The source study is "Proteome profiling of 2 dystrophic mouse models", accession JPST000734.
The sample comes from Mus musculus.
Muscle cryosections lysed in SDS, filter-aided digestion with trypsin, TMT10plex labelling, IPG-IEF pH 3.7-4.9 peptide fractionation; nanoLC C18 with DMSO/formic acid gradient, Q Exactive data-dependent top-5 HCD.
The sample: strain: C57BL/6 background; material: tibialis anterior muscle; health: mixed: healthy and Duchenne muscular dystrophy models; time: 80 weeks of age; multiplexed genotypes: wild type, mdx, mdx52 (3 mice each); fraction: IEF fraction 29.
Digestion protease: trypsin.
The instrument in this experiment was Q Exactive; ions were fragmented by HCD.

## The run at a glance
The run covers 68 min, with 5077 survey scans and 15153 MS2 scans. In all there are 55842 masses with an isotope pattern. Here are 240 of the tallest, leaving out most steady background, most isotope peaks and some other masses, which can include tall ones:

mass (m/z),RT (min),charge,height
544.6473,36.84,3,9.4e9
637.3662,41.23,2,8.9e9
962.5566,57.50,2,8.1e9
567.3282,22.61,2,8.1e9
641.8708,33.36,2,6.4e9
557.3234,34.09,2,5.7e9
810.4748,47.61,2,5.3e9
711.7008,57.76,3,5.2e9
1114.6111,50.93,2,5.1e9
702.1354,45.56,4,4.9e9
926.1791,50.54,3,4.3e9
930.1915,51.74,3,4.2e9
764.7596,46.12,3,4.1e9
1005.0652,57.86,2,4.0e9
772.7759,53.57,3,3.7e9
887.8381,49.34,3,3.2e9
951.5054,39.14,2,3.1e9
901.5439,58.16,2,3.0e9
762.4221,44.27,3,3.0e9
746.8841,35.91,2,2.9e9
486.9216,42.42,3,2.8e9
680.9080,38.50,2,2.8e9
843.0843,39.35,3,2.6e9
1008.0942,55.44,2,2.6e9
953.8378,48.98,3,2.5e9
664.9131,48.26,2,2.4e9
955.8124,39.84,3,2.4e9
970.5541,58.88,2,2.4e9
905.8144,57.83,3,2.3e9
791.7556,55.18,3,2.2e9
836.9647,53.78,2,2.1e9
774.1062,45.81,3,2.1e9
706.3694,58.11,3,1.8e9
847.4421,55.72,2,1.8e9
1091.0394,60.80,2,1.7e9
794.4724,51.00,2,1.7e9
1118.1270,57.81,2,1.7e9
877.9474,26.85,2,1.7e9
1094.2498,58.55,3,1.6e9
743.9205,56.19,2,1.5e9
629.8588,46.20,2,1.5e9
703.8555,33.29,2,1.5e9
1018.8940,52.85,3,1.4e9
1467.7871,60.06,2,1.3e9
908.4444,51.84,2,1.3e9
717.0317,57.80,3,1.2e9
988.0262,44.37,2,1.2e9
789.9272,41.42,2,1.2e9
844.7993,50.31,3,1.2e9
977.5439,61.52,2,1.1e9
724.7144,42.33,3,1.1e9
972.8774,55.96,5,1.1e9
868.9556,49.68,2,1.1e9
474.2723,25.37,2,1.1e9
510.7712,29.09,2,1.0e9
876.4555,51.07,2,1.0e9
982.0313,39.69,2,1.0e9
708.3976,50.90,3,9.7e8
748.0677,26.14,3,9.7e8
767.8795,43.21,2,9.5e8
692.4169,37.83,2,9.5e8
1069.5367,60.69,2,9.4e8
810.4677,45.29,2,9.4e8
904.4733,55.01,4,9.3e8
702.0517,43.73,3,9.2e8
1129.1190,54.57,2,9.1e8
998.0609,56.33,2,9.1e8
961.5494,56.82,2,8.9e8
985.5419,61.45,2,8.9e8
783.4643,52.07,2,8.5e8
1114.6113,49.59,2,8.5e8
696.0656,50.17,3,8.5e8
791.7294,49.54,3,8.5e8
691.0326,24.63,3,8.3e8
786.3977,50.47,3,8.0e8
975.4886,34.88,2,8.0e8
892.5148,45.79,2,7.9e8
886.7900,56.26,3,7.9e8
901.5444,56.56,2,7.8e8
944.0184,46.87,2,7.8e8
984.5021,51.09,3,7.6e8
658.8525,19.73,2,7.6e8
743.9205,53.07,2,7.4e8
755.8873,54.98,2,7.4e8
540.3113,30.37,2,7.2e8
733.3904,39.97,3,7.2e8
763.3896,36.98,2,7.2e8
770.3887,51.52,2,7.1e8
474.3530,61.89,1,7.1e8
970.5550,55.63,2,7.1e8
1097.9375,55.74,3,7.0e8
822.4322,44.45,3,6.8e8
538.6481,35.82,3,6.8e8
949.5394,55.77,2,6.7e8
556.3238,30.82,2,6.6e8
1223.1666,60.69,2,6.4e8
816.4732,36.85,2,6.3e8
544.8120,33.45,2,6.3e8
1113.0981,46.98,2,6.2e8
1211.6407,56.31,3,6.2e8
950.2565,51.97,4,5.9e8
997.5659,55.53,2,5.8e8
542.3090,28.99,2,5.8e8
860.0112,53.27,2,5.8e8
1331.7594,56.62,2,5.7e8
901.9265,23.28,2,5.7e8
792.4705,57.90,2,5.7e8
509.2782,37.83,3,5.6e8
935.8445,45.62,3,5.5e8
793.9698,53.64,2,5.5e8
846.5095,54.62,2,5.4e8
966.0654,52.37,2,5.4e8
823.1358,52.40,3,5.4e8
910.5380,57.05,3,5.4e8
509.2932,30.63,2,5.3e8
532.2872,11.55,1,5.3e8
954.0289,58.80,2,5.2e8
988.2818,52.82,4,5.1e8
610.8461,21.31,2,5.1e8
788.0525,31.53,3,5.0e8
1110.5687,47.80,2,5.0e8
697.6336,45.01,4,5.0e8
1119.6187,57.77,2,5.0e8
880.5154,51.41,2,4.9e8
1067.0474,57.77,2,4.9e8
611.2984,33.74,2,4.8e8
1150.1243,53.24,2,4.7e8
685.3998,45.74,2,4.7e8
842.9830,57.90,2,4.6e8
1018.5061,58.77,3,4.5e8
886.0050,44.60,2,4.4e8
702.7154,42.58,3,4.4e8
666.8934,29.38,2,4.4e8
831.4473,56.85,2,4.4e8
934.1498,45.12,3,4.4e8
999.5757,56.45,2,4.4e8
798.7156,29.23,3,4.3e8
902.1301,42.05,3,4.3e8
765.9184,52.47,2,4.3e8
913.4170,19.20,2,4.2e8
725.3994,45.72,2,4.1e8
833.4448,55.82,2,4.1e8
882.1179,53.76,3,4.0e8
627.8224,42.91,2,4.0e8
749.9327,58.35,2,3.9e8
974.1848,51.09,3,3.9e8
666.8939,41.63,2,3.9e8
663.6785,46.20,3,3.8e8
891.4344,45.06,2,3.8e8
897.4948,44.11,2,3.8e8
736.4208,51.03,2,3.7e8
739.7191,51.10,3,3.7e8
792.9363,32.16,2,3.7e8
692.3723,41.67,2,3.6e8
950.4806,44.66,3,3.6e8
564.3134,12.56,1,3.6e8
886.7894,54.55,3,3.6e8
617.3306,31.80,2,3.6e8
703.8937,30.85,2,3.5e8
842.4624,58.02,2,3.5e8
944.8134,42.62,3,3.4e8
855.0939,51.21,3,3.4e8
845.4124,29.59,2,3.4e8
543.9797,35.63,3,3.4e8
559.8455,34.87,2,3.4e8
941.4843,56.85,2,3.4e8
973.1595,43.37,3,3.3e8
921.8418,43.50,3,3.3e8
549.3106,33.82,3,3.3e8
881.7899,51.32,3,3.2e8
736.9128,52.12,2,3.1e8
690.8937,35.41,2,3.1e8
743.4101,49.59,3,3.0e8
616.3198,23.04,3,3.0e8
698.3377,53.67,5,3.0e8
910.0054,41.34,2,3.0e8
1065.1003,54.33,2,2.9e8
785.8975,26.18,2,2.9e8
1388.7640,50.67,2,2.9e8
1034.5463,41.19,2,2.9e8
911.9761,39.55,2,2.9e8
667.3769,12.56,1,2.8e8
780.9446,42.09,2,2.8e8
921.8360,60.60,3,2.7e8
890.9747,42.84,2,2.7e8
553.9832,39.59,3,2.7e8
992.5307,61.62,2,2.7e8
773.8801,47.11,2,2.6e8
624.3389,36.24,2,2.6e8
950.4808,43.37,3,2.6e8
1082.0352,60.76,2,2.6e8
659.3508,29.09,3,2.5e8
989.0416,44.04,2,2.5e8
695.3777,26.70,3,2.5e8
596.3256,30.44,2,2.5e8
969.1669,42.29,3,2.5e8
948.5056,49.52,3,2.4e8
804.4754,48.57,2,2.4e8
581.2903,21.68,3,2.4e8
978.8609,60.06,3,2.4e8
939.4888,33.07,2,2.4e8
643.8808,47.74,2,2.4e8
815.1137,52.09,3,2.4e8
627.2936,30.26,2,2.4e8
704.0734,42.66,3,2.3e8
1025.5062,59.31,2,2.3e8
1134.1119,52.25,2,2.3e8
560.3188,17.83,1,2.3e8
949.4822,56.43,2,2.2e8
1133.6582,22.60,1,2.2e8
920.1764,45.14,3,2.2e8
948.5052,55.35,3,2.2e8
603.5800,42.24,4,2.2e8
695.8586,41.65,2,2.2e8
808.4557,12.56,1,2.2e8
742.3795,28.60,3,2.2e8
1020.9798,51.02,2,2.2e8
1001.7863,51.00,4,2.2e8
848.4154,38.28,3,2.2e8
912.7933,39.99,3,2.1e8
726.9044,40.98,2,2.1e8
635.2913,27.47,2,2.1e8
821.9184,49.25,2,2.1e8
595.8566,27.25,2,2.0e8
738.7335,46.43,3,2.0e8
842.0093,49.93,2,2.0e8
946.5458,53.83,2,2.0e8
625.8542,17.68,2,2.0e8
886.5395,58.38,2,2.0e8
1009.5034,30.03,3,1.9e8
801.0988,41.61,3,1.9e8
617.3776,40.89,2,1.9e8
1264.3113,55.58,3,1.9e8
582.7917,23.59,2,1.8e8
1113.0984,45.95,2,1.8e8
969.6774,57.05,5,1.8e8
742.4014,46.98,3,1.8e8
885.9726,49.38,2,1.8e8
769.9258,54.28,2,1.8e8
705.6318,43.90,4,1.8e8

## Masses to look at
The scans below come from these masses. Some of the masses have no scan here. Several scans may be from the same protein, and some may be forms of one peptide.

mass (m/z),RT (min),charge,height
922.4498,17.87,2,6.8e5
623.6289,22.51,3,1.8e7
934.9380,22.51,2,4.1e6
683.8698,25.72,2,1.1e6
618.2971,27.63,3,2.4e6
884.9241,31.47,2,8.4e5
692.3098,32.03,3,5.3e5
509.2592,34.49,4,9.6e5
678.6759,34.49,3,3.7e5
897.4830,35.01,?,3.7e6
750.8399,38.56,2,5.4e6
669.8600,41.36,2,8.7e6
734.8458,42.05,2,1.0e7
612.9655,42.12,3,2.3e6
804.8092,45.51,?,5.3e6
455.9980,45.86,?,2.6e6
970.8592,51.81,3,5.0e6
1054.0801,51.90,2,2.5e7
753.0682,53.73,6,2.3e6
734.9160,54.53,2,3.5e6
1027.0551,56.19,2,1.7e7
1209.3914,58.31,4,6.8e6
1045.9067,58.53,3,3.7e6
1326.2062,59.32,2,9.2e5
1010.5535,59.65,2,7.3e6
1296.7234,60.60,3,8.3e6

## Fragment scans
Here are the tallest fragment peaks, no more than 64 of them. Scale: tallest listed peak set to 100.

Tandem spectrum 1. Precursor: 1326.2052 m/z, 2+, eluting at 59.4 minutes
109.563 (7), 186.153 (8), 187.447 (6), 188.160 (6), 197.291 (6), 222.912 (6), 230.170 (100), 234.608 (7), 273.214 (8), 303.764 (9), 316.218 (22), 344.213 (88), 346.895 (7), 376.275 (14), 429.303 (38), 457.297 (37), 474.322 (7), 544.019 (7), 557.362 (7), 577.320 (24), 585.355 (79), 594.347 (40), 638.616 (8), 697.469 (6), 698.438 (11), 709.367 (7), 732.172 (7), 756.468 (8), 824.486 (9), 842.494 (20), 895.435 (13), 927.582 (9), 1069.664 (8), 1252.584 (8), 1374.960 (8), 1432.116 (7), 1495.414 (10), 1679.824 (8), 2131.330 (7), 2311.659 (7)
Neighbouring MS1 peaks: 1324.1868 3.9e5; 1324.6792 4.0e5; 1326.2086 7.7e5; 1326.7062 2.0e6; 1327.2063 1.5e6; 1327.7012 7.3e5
Interpretation: [+229.1629]-NIQLGSLIALM[+15.9949]VEEGEDW[+31.9898]K[+229.1629], 90%
Source protein: Pyruvate dehydrogenase protein X component, mitochondrial (Pdhx, Q8BKZ9)
Identified fragments: 230.170: whole tag, 316.218: a1, 344.213: b1, 376.275: y1, 429.303: a2, 457.297: b2, 557.362: a3, 577.320: y2-17, 585.355: b3, 594.347: y2, 698.438: b4, 709.367: y3, 824.486: b6-18, 842.494: b6, 895.435: y5, 1252.584: y8

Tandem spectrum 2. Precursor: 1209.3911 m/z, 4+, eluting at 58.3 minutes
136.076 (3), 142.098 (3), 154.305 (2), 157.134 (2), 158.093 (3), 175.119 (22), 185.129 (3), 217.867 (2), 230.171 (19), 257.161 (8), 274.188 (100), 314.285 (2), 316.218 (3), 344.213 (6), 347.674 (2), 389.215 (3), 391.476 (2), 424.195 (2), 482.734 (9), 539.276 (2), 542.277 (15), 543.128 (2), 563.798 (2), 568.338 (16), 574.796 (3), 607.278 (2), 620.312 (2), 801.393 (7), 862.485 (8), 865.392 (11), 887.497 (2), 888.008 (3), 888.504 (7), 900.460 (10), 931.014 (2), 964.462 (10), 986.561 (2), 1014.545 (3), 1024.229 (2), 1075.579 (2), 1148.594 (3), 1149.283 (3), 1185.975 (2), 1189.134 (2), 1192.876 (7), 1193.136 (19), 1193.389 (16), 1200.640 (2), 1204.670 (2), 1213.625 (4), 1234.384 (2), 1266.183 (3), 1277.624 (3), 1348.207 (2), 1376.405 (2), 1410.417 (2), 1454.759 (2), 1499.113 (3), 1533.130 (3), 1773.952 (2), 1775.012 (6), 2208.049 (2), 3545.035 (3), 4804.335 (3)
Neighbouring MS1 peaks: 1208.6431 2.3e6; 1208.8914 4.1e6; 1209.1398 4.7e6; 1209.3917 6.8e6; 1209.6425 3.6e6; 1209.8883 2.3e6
Interpretation: [+229.1629]-NM[+15.9949]DTSAVLAEIPAGPGREPVQTLYSQSPALELDK[+229.1629]FLEDVR as its M+3 isotope, 90%
Source protein: Nuclear receptor-binding protein (Nrbp1, Q99J45)
Identified fragments: 136.076: imm Y, 157.134: int. LA-28, 158.093: y1-17, 175.119: y1, 185.129: int. LA, 230.171: whole tag, 257.161: y2-17, 274.188: y2, 316.218: a1, 344.213: b1, 389.215: y3, 542.277: b3-64, 568.338: y7^2, 801.393: b6-64, 865.392: b6, 887.497: y13^2, 900.460: b7-64, 931.014: y14^2, 964.462: b7, 1213.625: b10-64, 1277.624: b10

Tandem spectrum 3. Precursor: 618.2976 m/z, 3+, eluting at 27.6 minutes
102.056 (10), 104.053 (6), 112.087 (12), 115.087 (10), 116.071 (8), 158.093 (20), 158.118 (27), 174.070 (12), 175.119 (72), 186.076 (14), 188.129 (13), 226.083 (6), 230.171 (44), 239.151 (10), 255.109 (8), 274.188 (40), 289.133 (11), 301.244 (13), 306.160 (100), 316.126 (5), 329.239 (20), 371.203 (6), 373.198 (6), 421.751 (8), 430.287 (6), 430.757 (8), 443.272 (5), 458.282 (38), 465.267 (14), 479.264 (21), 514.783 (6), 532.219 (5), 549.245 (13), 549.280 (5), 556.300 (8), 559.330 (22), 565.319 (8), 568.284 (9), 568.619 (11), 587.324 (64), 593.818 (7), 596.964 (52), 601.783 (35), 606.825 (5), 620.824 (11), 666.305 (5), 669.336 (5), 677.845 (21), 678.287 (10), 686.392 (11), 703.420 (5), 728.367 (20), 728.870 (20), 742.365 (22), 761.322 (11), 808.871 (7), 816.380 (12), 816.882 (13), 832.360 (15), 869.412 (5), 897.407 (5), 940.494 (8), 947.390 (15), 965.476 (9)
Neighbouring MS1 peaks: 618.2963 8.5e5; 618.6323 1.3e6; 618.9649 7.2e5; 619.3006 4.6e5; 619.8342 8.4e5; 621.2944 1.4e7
Interpretation: [+229.1629]-VEEVRDAM[+15.9949]ENEMR, 99%
Source protein: MICOS complex subunit Mic60 (Immt, Q8CAQ8)
Identified fragments: 102.056: imm E, 104.053: imm M, 112.087: imm R-17, 158.093: y1-17, 175.119: y1, 230.171: whole tag, 289.133: y2-17, 301.244: a1, 306.160: y2, 329.239: b1, 371.203: int. VRD, 421.751: b5^2, 430.287: a2, 458.282: b2, 479.264: b6^2, 514.783: b7^2, 532.219: y4-17, 549.245: y4, 559.330: a3, 587.324: b3, 596.964: p-64^3, 678.287: y5, 686.392: b4, 761.322: y6-64, 832.360: y7-64, 940.494: b6-17, 947.390: y8-64

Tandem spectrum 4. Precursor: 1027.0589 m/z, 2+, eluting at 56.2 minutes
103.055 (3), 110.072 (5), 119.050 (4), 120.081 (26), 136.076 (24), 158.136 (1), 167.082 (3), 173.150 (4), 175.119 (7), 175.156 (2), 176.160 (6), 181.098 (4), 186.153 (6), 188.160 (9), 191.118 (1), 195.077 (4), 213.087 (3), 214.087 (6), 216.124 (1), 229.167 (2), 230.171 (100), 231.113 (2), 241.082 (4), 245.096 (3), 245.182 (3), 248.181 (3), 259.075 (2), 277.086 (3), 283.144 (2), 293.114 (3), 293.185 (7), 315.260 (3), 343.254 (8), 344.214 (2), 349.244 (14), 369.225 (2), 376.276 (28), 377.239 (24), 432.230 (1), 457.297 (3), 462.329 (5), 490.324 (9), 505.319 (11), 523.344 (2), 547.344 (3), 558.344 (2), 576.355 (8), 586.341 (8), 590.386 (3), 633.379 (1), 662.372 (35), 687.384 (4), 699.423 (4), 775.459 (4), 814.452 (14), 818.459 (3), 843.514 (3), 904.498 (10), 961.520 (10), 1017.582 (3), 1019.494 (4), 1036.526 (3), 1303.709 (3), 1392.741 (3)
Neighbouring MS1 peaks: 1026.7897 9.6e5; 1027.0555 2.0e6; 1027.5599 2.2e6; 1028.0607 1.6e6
Interpretation: [+229.1629]-FLGDIEIW[+31.9898]NQAEK[+229.1629], 90%
Source protein: Threonine--tRNA ligase 1, cytoplasmic (Tars1, Q9D0R2)
Identified fragments: 120.081: imm F, 230.171: whole tag, 349.244: a1, 376.276: y1, 377.239: b1, 462.329: a2, 490.324: b2, 505.319: y2, 547.344: b3, 558.344: y3-18, 576.355: y3, 662.372: b4, 687.384: y4-17, 775.459: b5, 818.459: y5, 904.498: b6, 1017.582: b7, 1019.494: y6-17, 1036.526: y6

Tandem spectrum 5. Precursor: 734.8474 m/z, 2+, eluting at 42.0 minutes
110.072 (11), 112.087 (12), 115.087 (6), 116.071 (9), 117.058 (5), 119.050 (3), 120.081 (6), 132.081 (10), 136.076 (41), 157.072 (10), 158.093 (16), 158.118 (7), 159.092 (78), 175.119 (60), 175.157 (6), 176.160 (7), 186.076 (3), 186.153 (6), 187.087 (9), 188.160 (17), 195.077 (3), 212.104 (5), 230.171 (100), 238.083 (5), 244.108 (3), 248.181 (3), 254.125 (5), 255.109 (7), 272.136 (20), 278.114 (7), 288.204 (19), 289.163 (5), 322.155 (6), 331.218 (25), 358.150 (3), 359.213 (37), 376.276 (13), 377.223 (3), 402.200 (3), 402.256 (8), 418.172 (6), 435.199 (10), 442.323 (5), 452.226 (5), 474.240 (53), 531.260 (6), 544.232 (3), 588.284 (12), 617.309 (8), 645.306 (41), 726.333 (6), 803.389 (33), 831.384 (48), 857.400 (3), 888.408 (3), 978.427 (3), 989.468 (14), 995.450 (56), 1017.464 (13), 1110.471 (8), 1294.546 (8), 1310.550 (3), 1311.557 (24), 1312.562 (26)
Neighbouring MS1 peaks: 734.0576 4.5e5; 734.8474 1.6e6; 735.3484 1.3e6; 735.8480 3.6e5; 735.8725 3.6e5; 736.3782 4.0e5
Interpretation: [+229.1629]-EDGGGWWYNR, 99%
Source protein: Fibrinogen beta chain (Fgb, Q8K0E8)
Identified fragments: 112.087: imm R-17, 136.076: imm Y, 158.093: y1-17, 159.092: imm W, 175.119: y1, 230.171: whole tag, 244.108: int. GW, 272.136: y2-17, 278.114: int. YN, 289.163: y2, 331.218: a1, 358.150: int. GGGW, 359.213: b1, 435.199: y3-17, 452.226: y3, 474.240: b2, 531.260: b3, 588.284: b4, 617.309: a5, 645.306: b5, 726.333: p-17^2, 803.389: a6, 831.384: b6, 978.427: y8-17, 989.468: a7, 995.450: y8, 1017.464: b7, 1110.471: y9

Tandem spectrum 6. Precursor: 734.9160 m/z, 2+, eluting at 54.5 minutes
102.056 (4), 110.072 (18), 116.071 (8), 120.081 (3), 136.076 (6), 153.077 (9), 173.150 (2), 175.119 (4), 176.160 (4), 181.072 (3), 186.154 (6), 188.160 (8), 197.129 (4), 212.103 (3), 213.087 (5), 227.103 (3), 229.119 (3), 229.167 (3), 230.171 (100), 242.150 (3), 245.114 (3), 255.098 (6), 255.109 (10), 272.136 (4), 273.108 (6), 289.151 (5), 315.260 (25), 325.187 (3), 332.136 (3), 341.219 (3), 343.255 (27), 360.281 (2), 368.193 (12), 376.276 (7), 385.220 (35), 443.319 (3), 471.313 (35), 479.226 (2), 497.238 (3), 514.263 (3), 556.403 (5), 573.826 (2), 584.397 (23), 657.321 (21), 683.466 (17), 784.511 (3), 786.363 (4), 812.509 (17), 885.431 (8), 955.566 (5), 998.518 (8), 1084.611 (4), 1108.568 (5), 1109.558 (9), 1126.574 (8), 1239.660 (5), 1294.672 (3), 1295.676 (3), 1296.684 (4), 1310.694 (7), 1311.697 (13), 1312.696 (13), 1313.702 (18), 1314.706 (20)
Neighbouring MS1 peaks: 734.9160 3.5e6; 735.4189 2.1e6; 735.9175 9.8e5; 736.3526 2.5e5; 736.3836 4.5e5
Interpretation: [+229.1629]-IQLLEEELD[-18.0106]R, 90%
Source protein: Tropomyosin alpha-4 chain (Tpm4, Q6IRU2)
Identified fragments: 102.056: imm E, 175.119: y1, 230.171: whole tag, 255.109: y2-17, 272.136: y2, 315.260: a1, 343.255: b1, 368.193: y3-17, 385.220: y3, 443.319: a2, 471.313: b2, 497.238: y4-17, 514.263: y4, 556.403: a3, 584.397: b3, 885.431: y7, 955.566: b6, 998.518: y8, 1084.611: b7, 1108.568: y9-18, 1109.558: y9-17, 1126.574: y9

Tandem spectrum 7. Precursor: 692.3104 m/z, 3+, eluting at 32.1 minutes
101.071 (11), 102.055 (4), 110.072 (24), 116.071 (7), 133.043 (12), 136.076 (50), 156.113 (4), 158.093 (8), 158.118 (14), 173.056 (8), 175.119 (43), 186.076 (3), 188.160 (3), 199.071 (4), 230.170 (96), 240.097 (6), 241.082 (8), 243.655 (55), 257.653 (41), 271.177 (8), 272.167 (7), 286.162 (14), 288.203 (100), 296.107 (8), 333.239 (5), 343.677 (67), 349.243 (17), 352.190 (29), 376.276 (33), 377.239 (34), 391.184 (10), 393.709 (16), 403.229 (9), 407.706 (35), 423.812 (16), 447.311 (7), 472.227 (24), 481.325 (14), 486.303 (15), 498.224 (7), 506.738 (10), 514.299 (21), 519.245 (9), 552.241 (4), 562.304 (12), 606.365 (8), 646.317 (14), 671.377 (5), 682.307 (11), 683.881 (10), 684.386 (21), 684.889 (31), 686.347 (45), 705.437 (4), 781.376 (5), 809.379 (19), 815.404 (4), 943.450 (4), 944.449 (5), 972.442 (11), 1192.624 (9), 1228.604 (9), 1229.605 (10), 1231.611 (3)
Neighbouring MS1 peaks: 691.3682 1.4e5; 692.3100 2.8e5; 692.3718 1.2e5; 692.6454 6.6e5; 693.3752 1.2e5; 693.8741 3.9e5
Interpretation: [+229.1629]-FHGDQEC[+57.0215]YYQDDLR, 99%
Source protein: Transcription initiation factor TFIID subunit 5 (Taf5, Q8C092)
Identified fragments: 101.071: imm Q, 102.055: imm E, 110.072: imm H, 133.043: imm C(cam), 136.076: imm Y, 158.093: y1-17, 173.056: int. GD, 175.119: y1, 230.170: whole tag, 257.653: b2^2, 271.177: y2-17, 286.162: b3^2, 288.203: y2, 343.677: b4^2, 349.243: a1, 377.239: b1, 403.229: y3, 407.706: b5^2, 472.227: b6^2, 486.303: a2, 514.299: b2, 552.241: b7^2, 646.317: y5, 686.347: b4, 809.379: y6, 943.450: b6, 944.449: b6 M+1, 972.442: y7

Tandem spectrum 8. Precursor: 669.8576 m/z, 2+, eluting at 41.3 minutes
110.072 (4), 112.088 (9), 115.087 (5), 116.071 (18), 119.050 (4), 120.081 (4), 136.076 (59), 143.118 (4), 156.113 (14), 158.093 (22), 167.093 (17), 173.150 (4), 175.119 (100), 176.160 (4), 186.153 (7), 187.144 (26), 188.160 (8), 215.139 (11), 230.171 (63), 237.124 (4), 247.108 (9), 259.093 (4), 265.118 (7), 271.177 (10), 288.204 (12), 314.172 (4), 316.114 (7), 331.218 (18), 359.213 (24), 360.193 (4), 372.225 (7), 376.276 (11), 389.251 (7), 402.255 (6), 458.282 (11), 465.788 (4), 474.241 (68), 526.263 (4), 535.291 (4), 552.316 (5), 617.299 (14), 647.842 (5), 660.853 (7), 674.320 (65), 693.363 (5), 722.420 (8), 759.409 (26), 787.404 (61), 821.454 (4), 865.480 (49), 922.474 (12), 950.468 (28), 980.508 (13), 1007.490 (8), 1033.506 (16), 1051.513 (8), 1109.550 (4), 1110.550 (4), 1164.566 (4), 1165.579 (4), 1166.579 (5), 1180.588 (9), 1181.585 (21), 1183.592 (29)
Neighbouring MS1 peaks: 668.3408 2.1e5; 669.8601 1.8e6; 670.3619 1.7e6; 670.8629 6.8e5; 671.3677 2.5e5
Interpretation: no reliable match

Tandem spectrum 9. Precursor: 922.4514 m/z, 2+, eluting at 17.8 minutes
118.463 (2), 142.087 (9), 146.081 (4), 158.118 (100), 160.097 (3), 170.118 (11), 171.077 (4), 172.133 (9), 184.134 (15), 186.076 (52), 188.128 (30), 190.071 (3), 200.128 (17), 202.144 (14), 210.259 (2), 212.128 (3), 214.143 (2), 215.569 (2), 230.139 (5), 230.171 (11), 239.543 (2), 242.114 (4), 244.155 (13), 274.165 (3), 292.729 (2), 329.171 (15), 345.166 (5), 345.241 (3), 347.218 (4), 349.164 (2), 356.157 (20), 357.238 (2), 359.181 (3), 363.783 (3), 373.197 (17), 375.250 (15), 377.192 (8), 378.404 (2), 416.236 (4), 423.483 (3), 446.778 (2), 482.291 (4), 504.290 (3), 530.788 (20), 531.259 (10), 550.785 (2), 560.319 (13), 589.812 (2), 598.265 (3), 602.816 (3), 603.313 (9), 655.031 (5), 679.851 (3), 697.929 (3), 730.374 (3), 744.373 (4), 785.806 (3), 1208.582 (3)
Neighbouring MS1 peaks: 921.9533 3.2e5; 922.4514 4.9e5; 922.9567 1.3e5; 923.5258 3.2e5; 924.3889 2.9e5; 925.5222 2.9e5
Interpretation: unidentified

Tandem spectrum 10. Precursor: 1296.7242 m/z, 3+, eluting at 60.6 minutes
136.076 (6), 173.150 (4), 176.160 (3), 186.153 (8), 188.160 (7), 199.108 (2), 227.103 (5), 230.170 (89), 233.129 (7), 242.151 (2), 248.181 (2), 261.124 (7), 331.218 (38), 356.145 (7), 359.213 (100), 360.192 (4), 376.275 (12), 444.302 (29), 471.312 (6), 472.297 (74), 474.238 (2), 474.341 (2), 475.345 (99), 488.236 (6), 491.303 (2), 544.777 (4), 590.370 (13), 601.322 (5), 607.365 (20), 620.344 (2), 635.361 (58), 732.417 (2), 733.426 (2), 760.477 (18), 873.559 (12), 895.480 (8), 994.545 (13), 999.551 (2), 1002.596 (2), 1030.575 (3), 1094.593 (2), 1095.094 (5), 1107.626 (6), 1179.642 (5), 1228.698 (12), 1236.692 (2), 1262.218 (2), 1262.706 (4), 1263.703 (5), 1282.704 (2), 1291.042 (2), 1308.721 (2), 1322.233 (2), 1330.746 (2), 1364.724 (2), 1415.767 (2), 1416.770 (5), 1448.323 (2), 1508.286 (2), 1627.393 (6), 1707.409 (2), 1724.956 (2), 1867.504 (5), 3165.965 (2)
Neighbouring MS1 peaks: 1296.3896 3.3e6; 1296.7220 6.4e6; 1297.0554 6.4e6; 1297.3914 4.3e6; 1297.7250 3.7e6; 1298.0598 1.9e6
Interpretation: [+229.1629]-EIYPYVIQELRPTLN[+0.9840]ELGISTPEELGLDK[+229.1629]V, 70%; [+229.1629]-EIYPYVIQELRPTLNELGISTPEELGLDK[+229.1629]V as its M+1 isotope, 5%
Deamidation and a 13C precursor both add about 1 Da.
Source protein: Cytochrome c oxidase subunit 5A, mitochondrial (Cox5a, P12787), if the peptide is right
Identified fragments (top candidate): 136.076: imm Y, 199.108: int. PT, 227.103: int. PE, 230.170: whole tag, 233.129: int. YP-28, 242.151: int. IQ, 261.124: int. YP, 331.218: a1, 356.145: int. PEE, 359.213: b1, 360.192: int. PYV, 444.302: a2, 472.297: b2, 475.345: y2, 590.370: y3, 607.365: a3, 635.361: b3, 732.417: b4, 760.477: y5, 873.559: y6, 895.480: b5, 994.545: b6, 1002.596: y7, 1030.575: b15^2, 1095.094: b16^2, 1107.626: b7, 1228.698: y9, 1236.692: b19^2, 1262.706: y21^2, 1291.042: p-17^3, 1322.233: b21-17^2, 1330.746: b21^2, 1364.724: b9, 1416.770: y11, 1508.286: b24^2, 1627.393: y27^2, 1707.409: b28^2

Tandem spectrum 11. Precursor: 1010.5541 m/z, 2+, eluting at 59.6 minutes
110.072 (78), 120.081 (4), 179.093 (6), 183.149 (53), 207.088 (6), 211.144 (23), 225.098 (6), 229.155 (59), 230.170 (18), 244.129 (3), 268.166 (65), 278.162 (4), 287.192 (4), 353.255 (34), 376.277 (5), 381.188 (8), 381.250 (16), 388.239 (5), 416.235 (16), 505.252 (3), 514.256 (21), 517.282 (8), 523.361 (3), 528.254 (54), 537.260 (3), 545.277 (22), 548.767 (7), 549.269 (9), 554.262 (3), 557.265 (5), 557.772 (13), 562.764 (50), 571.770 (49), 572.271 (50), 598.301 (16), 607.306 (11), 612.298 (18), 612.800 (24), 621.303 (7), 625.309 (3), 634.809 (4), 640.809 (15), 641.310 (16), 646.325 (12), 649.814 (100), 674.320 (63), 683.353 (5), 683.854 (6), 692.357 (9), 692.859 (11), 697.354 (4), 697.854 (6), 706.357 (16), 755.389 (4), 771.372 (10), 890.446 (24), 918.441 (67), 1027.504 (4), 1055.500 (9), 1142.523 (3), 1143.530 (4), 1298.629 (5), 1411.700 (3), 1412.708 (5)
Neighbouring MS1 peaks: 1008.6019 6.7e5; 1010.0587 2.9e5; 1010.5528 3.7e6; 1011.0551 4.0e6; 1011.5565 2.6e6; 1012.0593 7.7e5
Interpretation: [+229.1629]-GEEEPFHSVGLPIGLPL, 99%
Source protein: Myomesin 2 (Myom2, Q14BI5)
Identified fragments: 110.072: imm H, 120.081: imm F, 207.088: int. HS-18, 211.144: y2-18, 225.098: int. HS, 229.155: y2, 230.170: whole tag, 244.129: int. SVG, 268.166: int. GLP, 287.192: b1, 381.188: int. HSVG, 381.250: y4-18, 388.239: a2, 416.235: b2, 517.282: a3, 545.277: b3, 562.764: b8-18^2, 571.770: b8^2, 572.271: b8^2 M+1, 612.298: b9-18^2, 612.800: b9-18^2 M+1, 621.303: b9^2, 625.309: int. PFHSVG, 640.809: b10-18^2, 641.310: b10-18^2 M+1, 646.325: a4, 649.814: b10^2, 674.320: b4, 697.354: b11-18^2, 697.854: b11-18^2 M+1, 706.357: b11^2, 771.372: b5, 890.446: a6, 918.441: b6, 1027.504: a7, 1055.500: b7, 1142.523: b8, 1143.530: b8 M+1, 1298.629: b10, 1411.700: b11, 1412.708: b11 M+1

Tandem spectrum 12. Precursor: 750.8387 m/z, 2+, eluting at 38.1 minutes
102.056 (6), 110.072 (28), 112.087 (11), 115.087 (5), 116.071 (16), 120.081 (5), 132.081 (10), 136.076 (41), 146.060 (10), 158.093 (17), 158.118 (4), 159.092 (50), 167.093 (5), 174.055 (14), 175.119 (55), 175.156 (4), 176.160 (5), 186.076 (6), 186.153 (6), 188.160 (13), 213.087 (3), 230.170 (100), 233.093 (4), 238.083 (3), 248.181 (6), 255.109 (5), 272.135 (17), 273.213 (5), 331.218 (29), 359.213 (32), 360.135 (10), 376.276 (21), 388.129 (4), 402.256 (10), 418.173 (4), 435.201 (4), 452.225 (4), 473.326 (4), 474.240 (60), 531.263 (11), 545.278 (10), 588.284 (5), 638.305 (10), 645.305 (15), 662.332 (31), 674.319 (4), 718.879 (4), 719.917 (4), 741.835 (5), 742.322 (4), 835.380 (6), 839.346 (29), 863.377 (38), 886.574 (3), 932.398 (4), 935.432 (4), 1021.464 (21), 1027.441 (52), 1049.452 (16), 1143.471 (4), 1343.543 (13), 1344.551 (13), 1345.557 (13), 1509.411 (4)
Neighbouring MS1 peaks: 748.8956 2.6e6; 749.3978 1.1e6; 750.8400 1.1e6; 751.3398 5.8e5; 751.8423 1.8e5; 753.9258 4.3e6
Against scan 5, the neutral mass is about 31.98 Da heavier. Recurring here: scan 5's b1, b2, b3, b4, b5, y1 and y3. Moved by the same mass: that scan's b6 to 863.377, b7 to 1049.452, y8 to 1027.441.
Interpretation: [+229.1629]-EDGGGW[+31.9898]WYNR, 90%
Source protein: Fibrinogen beta chain (Fgb, Q8K0E8)
Identified fragments: 102.056: imm E, 112.087: imm R-17, 136.076: imm Y, 158.093: y1-17, 159.092: imm W, 175.119: y1, 230.170: whole tag, 272.135: y2-17, 331.218: a1, 359.213: b1, 435.201: y3-17, 452.225: y3, 474.240: b2, 531.263: b3, 588.284: b4, 638.305: y4, 645.305: b5, 741.835: p-18^2, 742.322: p-17^2, 835.380: a6, 839.346: y5-17, 863.377: b6, 1021.464: a7, 1027.441: y8, 1049.452: b7

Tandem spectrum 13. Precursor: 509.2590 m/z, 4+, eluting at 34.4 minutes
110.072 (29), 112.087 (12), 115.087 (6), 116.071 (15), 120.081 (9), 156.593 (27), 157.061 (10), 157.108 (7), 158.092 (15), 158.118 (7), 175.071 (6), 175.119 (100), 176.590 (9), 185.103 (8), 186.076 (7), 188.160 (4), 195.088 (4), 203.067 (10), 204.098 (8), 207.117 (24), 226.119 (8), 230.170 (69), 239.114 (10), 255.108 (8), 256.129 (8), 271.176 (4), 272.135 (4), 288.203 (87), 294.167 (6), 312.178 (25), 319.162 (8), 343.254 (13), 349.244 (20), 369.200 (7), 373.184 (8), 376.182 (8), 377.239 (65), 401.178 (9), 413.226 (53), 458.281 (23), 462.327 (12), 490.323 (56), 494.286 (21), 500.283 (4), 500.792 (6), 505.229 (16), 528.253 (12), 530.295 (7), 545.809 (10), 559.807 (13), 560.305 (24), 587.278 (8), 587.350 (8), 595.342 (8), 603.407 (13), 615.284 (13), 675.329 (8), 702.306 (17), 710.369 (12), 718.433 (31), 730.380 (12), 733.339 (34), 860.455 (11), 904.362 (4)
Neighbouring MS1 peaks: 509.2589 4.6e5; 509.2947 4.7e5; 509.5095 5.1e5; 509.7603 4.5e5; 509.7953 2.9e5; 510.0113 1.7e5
Interpretation: [+229.1629]-FIIN[+0.9840]DREVSDSDTHR, 98%
Source protein: Myomesin 2 (Myom2, Q14BI5)
Identified fragments: 110.072: imm H, 112.087: imm R-17, 120.081: imm F, 156.593: y2^2, 157.108: y1-18, 158.092: y1-17, 175.071: int. SD-28, 175.119: y1, 203.067: int. SD, 207.117: y3^2, 230.170: whole tag, 239.114: int. TH, 272.135: int. DR, 294.167: y2-18, 312.178: y2, 349.244: a1, 377.239: b1, 401.178: int. DRE, 413.226: y3, 462.327: a2, 490.323: b2, 528.253: y4, 559.807: b7^2, 603.407: b3, 615.284: y5, 710.369: b10^2, 718.433: b4

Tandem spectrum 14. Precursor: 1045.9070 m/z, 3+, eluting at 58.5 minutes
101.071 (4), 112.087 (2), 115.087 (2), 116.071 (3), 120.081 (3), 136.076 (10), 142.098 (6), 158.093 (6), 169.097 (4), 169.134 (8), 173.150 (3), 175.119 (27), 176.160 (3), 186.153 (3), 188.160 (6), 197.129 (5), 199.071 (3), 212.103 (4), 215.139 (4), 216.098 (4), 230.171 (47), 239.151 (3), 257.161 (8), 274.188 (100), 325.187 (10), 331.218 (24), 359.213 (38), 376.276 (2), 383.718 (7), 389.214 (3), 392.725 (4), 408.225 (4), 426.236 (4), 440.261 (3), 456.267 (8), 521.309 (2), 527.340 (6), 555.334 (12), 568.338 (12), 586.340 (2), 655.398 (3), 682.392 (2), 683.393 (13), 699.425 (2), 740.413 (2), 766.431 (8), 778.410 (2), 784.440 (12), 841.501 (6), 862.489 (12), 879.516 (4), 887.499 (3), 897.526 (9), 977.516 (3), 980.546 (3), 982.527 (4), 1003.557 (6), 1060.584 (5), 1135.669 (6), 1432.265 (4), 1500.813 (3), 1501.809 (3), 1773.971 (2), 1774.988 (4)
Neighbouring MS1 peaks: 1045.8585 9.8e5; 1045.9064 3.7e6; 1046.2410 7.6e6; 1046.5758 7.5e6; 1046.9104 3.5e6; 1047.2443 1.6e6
Interpretation: [+229.1629]-EPVQTLYSQSPALELDK[+229.1629]FLEDVR, 99%
Source protein: Nuclear receptor-binding protein (Nrbp1, Q99J45)
Identified fragments: 101.071: imm Q, 112.087: imm R-17, 120.081: imm F, 136.076: imm Y, 158.093: y1-17, 169.097: int. PA, 169.134: int. PV-28, 175.119: y1, 197.129: int. PV, 215.139: int. TL, 216.098: int. SQ, 230.171: whole tag, 257.161: y2-17, 274.188: y2, 325.187: int. PVQ, 331.218: a1, 359.213: b1, 389.214: y3, 426.236: int. PVQT, 456.267: b2, 527.340: a3, 555.334: b3, 568.338: y7^2, 655.398: a4, 682.392: y9^2, 683.393: b4, 766.431: b5-18, 778.410: y6, 784.440: b5, 879.516: b6-18, 887.499: y13^2, 897.526: b6, 1060.584: b7, 1135.669: y7

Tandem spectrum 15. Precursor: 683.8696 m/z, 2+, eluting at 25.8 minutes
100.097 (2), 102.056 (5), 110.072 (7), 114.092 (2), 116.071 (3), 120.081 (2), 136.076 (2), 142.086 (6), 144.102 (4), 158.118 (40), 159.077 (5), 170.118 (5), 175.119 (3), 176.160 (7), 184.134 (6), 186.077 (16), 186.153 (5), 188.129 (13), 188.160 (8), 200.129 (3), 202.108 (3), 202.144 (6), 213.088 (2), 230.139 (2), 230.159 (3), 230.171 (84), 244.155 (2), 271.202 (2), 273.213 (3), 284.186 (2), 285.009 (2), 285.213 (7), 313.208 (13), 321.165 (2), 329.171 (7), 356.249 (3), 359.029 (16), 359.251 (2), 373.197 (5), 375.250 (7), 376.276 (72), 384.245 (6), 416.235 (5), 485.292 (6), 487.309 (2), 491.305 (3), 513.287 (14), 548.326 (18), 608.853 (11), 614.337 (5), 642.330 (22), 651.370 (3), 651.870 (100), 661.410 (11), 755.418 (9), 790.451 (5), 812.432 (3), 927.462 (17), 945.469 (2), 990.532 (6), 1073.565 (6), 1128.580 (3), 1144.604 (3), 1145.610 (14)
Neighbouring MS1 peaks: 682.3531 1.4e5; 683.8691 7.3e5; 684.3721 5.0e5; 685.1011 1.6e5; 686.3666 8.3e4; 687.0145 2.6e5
Interpretation: [+229.1629]-M[+15.9949]AEEIGDK[+229.1629], 99%
Source protein: Transcriptional regulator ATRX (Atrx, Q61687)
Identified fragments: 102.056: imm E, 230.171: whole tag, 359.251: y1-17, 376.276: y1, 384.245: b2-64, 491.305: y2, 513.287: b3-64, 548.326: y3, 642.330: b4-64, 651.870: p-64^2, 661.410: y4, 755.418: b5-64, 790.451: y5, 812.432: b6-64, 927.462: b7-64, 990.532: y7

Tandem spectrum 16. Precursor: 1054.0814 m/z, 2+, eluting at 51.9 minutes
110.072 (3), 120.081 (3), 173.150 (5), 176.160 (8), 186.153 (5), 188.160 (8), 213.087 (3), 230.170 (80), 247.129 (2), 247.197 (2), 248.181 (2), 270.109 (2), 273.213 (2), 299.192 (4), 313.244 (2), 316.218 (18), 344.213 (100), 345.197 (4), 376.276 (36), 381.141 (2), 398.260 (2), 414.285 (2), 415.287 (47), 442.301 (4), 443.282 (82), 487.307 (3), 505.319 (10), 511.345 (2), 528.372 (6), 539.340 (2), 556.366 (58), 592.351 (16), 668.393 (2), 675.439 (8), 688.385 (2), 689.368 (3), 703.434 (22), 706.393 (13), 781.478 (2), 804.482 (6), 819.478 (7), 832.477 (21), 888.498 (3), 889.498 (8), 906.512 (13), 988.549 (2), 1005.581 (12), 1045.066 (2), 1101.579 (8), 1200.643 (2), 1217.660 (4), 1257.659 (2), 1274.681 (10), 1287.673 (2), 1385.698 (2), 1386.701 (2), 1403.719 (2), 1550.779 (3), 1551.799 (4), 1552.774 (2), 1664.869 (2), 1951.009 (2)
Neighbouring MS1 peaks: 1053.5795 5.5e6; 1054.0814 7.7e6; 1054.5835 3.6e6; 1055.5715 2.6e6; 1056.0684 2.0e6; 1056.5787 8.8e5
Interpretation: [+229.1629]-NVLFEGPDVSLNSEK[+229.1629] as its M+1 isotope, 99%
Source protein: Transforming, acidic coiled-coil containing protein 2 (Tacc2, E9Q8T1)
Identified fragments: 120.081: imm F, 213.087: int. PD, 230.170: whole tag, 270.109: int. GPD, 316.218: a1, 344.213: b1, 376.276: y1, 415.287: a2, 443.282: b2, 487.307: y2-18, 505.319: y2, 528.372: a3, 539.340: b3-17, 556.366: b3, 592.351: y3, 675.439: a4, 688.385: y4-18, 689.368: y4-17, 703.434: b4, 706.393: y4, 804.482: a5, 819.478: y5, 832.477: b5, 888.498: y6-18, 889.498: b6, 906.512: y6, 988.549: y7-17, 1005.581: y7, 1045.066: p-17^2, 1101.579: b8, 1200.643: b9, 1217.660: y9, 1257.659: y10-17, 1274.681: y10, 1287.673: b10, 1386.701: y11-17, 1403.719: y11, 1550.779: y12

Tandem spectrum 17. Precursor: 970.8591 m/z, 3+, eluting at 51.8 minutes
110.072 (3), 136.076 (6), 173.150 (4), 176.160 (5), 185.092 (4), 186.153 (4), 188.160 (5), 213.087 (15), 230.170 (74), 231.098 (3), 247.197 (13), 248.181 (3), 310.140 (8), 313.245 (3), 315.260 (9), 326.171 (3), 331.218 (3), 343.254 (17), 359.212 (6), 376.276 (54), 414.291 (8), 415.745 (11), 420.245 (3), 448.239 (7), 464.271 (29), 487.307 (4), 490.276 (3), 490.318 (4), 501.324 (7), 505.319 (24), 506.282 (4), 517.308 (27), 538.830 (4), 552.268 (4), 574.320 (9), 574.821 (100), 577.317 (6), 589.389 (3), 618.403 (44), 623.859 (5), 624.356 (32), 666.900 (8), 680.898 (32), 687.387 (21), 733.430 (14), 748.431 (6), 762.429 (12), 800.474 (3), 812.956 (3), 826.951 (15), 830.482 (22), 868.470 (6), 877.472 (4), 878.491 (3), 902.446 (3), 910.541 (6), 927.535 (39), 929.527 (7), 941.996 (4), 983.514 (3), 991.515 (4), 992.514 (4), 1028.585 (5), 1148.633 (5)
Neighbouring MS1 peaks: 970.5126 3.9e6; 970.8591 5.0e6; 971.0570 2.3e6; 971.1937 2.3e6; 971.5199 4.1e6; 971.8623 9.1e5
Interpretation: [+229.1629]-W[+31.9898]LK[+229.1629]DDVLYETETPPDLEK[+229.1629], 90%
Source protein: Myomesin 2 (Myom2, Q14BI5)
Identified fragments: 136.076: imm Y, 185.092: int. PD-28, 213.087: int. PD, 230.170: whole tag, 231.098: int. ET, 310.140: int. PPD, 326.171: int. PDL, 376.276: y1, 415.745: y5^2, 420.245: a1, 448.239: b1, 464.271: y6^2, 487.307: y2-18, 505.319: y2, 506.282: y7-17^2, 517.308: b4^2, 552.268: int. PPDLE, 574.821: b5^2, 618.403: y3, 624.356: b6^2, 680.898: b7^2, 687.387: int. K[+229.1629]DDV, 733.430: y4, 762.429: b8^2, 826.951: b9^2, 830.482: y5, 868.470: b10-18^2, 877.472: b10^2, 927.535: y6, 941.996: b11^2, 983.514: b12-18^2, 992.514: b12^2, 1028.585: y7, 1148.633: b5

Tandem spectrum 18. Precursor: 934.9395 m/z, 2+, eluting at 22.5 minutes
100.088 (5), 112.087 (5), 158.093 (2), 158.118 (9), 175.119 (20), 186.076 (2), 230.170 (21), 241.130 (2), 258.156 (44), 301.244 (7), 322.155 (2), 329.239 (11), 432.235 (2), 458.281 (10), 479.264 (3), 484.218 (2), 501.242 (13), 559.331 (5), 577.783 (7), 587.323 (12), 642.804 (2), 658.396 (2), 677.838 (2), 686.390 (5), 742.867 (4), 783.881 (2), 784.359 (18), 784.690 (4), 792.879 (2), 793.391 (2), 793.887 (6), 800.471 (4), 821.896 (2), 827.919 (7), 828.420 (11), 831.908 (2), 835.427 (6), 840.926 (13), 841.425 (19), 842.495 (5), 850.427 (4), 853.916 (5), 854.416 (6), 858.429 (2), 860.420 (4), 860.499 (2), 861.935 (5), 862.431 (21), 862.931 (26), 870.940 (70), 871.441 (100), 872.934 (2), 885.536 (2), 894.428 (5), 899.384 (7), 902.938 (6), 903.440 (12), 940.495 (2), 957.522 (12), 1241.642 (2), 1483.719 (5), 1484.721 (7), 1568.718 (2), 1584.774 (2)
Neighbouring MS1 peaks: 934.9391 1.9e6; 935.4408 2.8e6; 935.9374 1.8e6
Against scan 3, the neutral mass is about 15.99 Da heavier. Recurring here: scan 3's b1, b2, b3, b4, b6^2 and y1. Moved by the same mass: that scan's y2 to 322.155.
Interpretation: [+229.1629]-VEEVRDAM[+15.9949]ENEM[+15.9949]R, 99%
Source protein: MICOS complex subunit Mic60 (Immt, Q8CAQ8)
Identified fragments: 112.087: imm R-17, 158.093: y1-17, 175.119: y1, 230.170: whole tag, 258.156: y2-64, 301.244: a1, 322.155: y2, 329.239: b1, 458.281: b2, 479.264: b6^2, 501.242: y4-64, 559.331: a3, 587.323: b3, 658.396: a4, 686.390: b4, 842.495: b5, 902.938: p-64^2, 903.440: p-64^2 M+1, 940.495: b6-17, 957.522: b6, 1483.719: b11-64, 1484.721: b11-64 M+1

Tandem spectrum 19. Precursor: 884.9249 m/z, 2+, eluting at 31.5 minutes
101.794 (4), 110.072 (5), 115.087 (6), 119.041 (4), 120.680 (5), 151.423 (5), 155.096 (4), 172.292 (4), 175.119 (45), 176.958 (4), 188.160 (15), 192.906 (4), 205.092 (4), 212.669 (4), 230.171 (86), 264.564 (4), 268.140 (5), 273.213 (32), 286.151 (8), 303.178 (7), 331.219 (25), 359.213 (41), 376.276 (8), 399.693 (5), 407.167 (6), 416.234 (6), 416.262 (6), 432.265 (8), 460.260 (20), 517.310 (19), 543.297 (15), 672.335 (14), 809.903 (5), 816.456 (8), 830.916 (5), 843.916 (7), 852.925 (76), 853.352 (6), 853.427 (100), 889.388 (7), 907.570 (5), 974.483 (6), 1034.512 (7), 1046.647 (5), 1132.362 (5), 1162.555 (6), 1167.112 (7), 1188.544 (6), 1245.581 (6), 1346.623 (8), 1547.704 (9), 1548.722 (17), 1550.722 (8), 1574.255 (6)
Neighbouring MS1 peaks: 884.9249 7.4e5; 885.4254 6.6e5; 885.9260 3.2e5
Interpretation: [+229.1629]-ETM[+15.9949]EC[+57.0215]GLGETLQR, 99%
Source protein: Biogenesis of lysosome-related organelles complex 1 subunit 5 (Bloc1s5, Q8R015)
Identified fragments: 175.119: y1, 230.171: whole tag, 286.151: y2-17, 303.178: y2, 331.219: a1, 359.213: b1, 416.262: y3, 432.265: a2, 460.260: b2, 517.310: y4, 543.297: b3-64, 816.456: y7, 852.925: p-64^2, 853.427: p-64^2 M+1, 889.388: b6-64, 1162.555: y10, 1188.544: b9-64

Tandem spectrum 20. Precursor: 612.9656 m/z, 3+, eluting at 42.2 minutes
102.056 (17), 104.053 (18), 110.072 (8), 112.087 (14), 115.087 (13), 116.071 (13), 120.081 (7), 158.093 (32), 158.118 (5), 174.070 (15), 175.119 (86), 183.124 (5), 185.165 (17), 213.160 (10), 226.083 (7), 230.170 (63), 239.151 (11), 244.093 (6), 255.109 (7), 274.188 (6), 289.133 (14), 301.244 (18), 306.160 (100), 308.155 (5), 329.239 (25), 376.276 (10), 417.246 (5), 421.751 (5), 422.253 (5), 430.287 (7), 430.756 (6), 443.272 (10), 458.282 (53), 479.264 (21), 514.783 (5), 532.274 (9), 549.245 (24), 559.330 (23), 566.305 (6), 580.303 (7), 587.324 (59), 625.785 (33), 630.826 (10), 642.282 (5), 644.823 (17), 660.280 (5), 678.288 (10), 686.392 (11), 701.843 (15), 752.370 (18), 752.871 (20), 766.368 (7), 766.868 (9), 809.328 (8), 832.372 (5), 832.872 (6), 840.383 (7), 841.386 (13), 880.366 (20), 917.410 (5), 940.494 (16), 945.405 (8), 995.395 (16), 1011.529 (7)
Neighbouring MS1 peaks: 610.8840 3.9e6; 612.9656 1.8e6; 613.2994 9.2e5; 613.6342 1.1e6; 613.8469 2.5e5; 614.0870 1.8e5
Compared with scan 3, the neutral mass is about 16.00 Da lighter. Recurring here: that scan's b4, b5^2, b6^2, b7^2, y1, y2, y4 and y5.
Interpretation: [+229.1629]-VEEVRDAMENEMR, 99%
Source protein: MICOS complex subunit Mic60 (Immt, Q8CAQ8)
Identified fragments: 102.056: imm E, 104.053: imm M, 112.087: imm R-17, 158.093: y1-17, 175.119: y1, 226.083: int. EN-18, 230.170: whole tag, 244.093: int. EN, 289.133: y2-17, 301.244: a1, 306.160: y2, 329.239: b1, 421.751: b5^2, 422.253: b5^2 M+1, 430.287: a2, 458.282: b2, 479.264: b6^2, 514.783: b7^2, 549.245: y4, 559.330: a3, 580.303: b8^2, 587.324: b3, 625.785: y10^2, 644.823: b9^2, 660.280: y5-18, 678.288: y5, 686.392: b4, 701.843: b10^2, 766.368: b11^2, 766.868: b11^2 M+1, 809.328: y6, 880.366: y7, 940.494: b6-17, 995.395: y8, 1011.529: b7-17

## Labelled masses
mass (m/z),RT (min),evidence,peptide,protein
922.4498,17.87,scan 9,not assigned,-
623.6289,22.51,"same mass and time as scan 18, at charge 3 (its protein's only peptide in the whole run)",[+229.1629]-VEEVRDAM[+15.9949]ENEM[+15.9949]R,Immt (rests on one peptide)
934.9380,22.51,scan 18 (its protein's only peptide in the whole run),[+229.1629]-VEEVRDAM[+15.9949]ENEM[+15.9949]R,Immt (rests on one peptide)
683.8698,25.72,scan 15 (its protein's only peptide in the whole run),[+229.1629]-M[+15.9949]AEEIGDK[+229.1629],Atrx (rests on one peptide)
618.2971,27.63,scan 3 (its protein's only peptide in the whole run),[+229.1629]-VEEVRDAM[+15.9949]ENEMR,Immt (rests on one peptide)
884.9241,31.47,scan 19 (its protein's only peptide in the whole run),[+229.1629]-ETM[+15.9949]EC[+57.0215]GLGETLQR,Bloc1s5 (rests on one peptide)
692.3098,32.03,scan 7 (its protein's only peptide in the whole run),[+229.1629]-FHGDQEC[+57.0215]YYQDDLR,Taf5 (rests on one peptide)
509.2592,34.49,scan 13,[+229.1629]-FIIN[+0.9840]DREVSDSDTHR,Myom2
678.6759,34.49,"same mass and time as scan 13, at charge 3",[+229.1629]-FIIN[+0.9840]DREVSDSDTHR,Myom2
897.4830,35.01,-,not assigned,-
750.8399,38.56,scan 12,[+229.1629]-EDGGGW[+31.9898]WYNR,Fgb
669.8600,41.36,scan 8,not assigned,-
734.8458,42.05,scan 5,[+229.1629]-EDGGGWWYNR,Fgb
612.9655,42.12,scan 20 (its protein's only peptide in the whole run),[+229.1629]-VEEVRDAMENEMR,Immt (rests on one peptide)
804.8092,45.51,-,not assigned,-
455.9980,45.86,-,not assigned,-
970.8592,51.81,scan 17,[+229.1629]-W[+31.9898]LK[+229.1629]DDVLYETETPPDLEK[+229.1629],Myom2
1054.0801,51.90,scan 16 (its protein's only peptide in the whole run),[+229.1629]-NVLFEGPDVSLNSEK[+229.1629] as its M+1 isotope,Tacc2 (rests on one peptide)
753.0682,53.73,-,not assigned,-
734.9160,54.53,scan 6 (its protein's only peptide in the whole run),[+229.1629]-IQLLEEELD[-18.0106]R,Tpm4 (rests on one peptide)
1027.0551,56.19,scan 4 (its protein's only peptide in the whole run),[+229.1629]-FLGDIEIW[+31.9898]NQAEK[+229.1629],Tars1 (rests on one peptide)
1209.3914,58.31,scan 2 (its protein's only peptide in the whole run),[+229.1629]-NM[+15.9949]DTSAVLAEIPAGPGREPVQTLYSQSPALELDK[+229.1629]FLEDVR as its M+3 isotope,Nrbp1 (rests on one peptide)
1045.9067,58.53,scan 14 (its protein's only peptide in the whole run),[+229.1629]-EPVQTLYSQSPALELDK[+229.1629]FLEDVR,Nrbp1 (rests on one peptide)
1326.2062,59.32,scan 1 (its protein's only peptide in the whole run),[+229.1629]-NIQLGSLIALM[+15.9949]VEEGEDW[+31.9898]K[+229.1629],Pdhx (rests on one peptide)
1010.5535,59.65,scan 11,[+229.1629]-GEEEPFHSVGLPIGLPL,Myom2
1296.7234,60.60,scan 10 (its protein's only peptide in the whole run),[+229.1629]-EIYPYVIQELRPTLN[+0.9840]ELGISTPEELGLDK[+229.1629]V (uncertain),"Cox5a, if the peptide is right (rests on one peptide)"

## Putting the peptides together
- Scans 2 and 14: 2 peptides of Nuclear receptor-binding protein (Nrbp1, Q99J45). These scans cover residues 359-398 of its 535 residues.
- Scans 11, 13 and 17: 3 peptides of Myomesin 2 (Myom2, Q14BI5). These scans cover residues 251-267, 1049-1063 and 1163-1180 of its 1463 residues.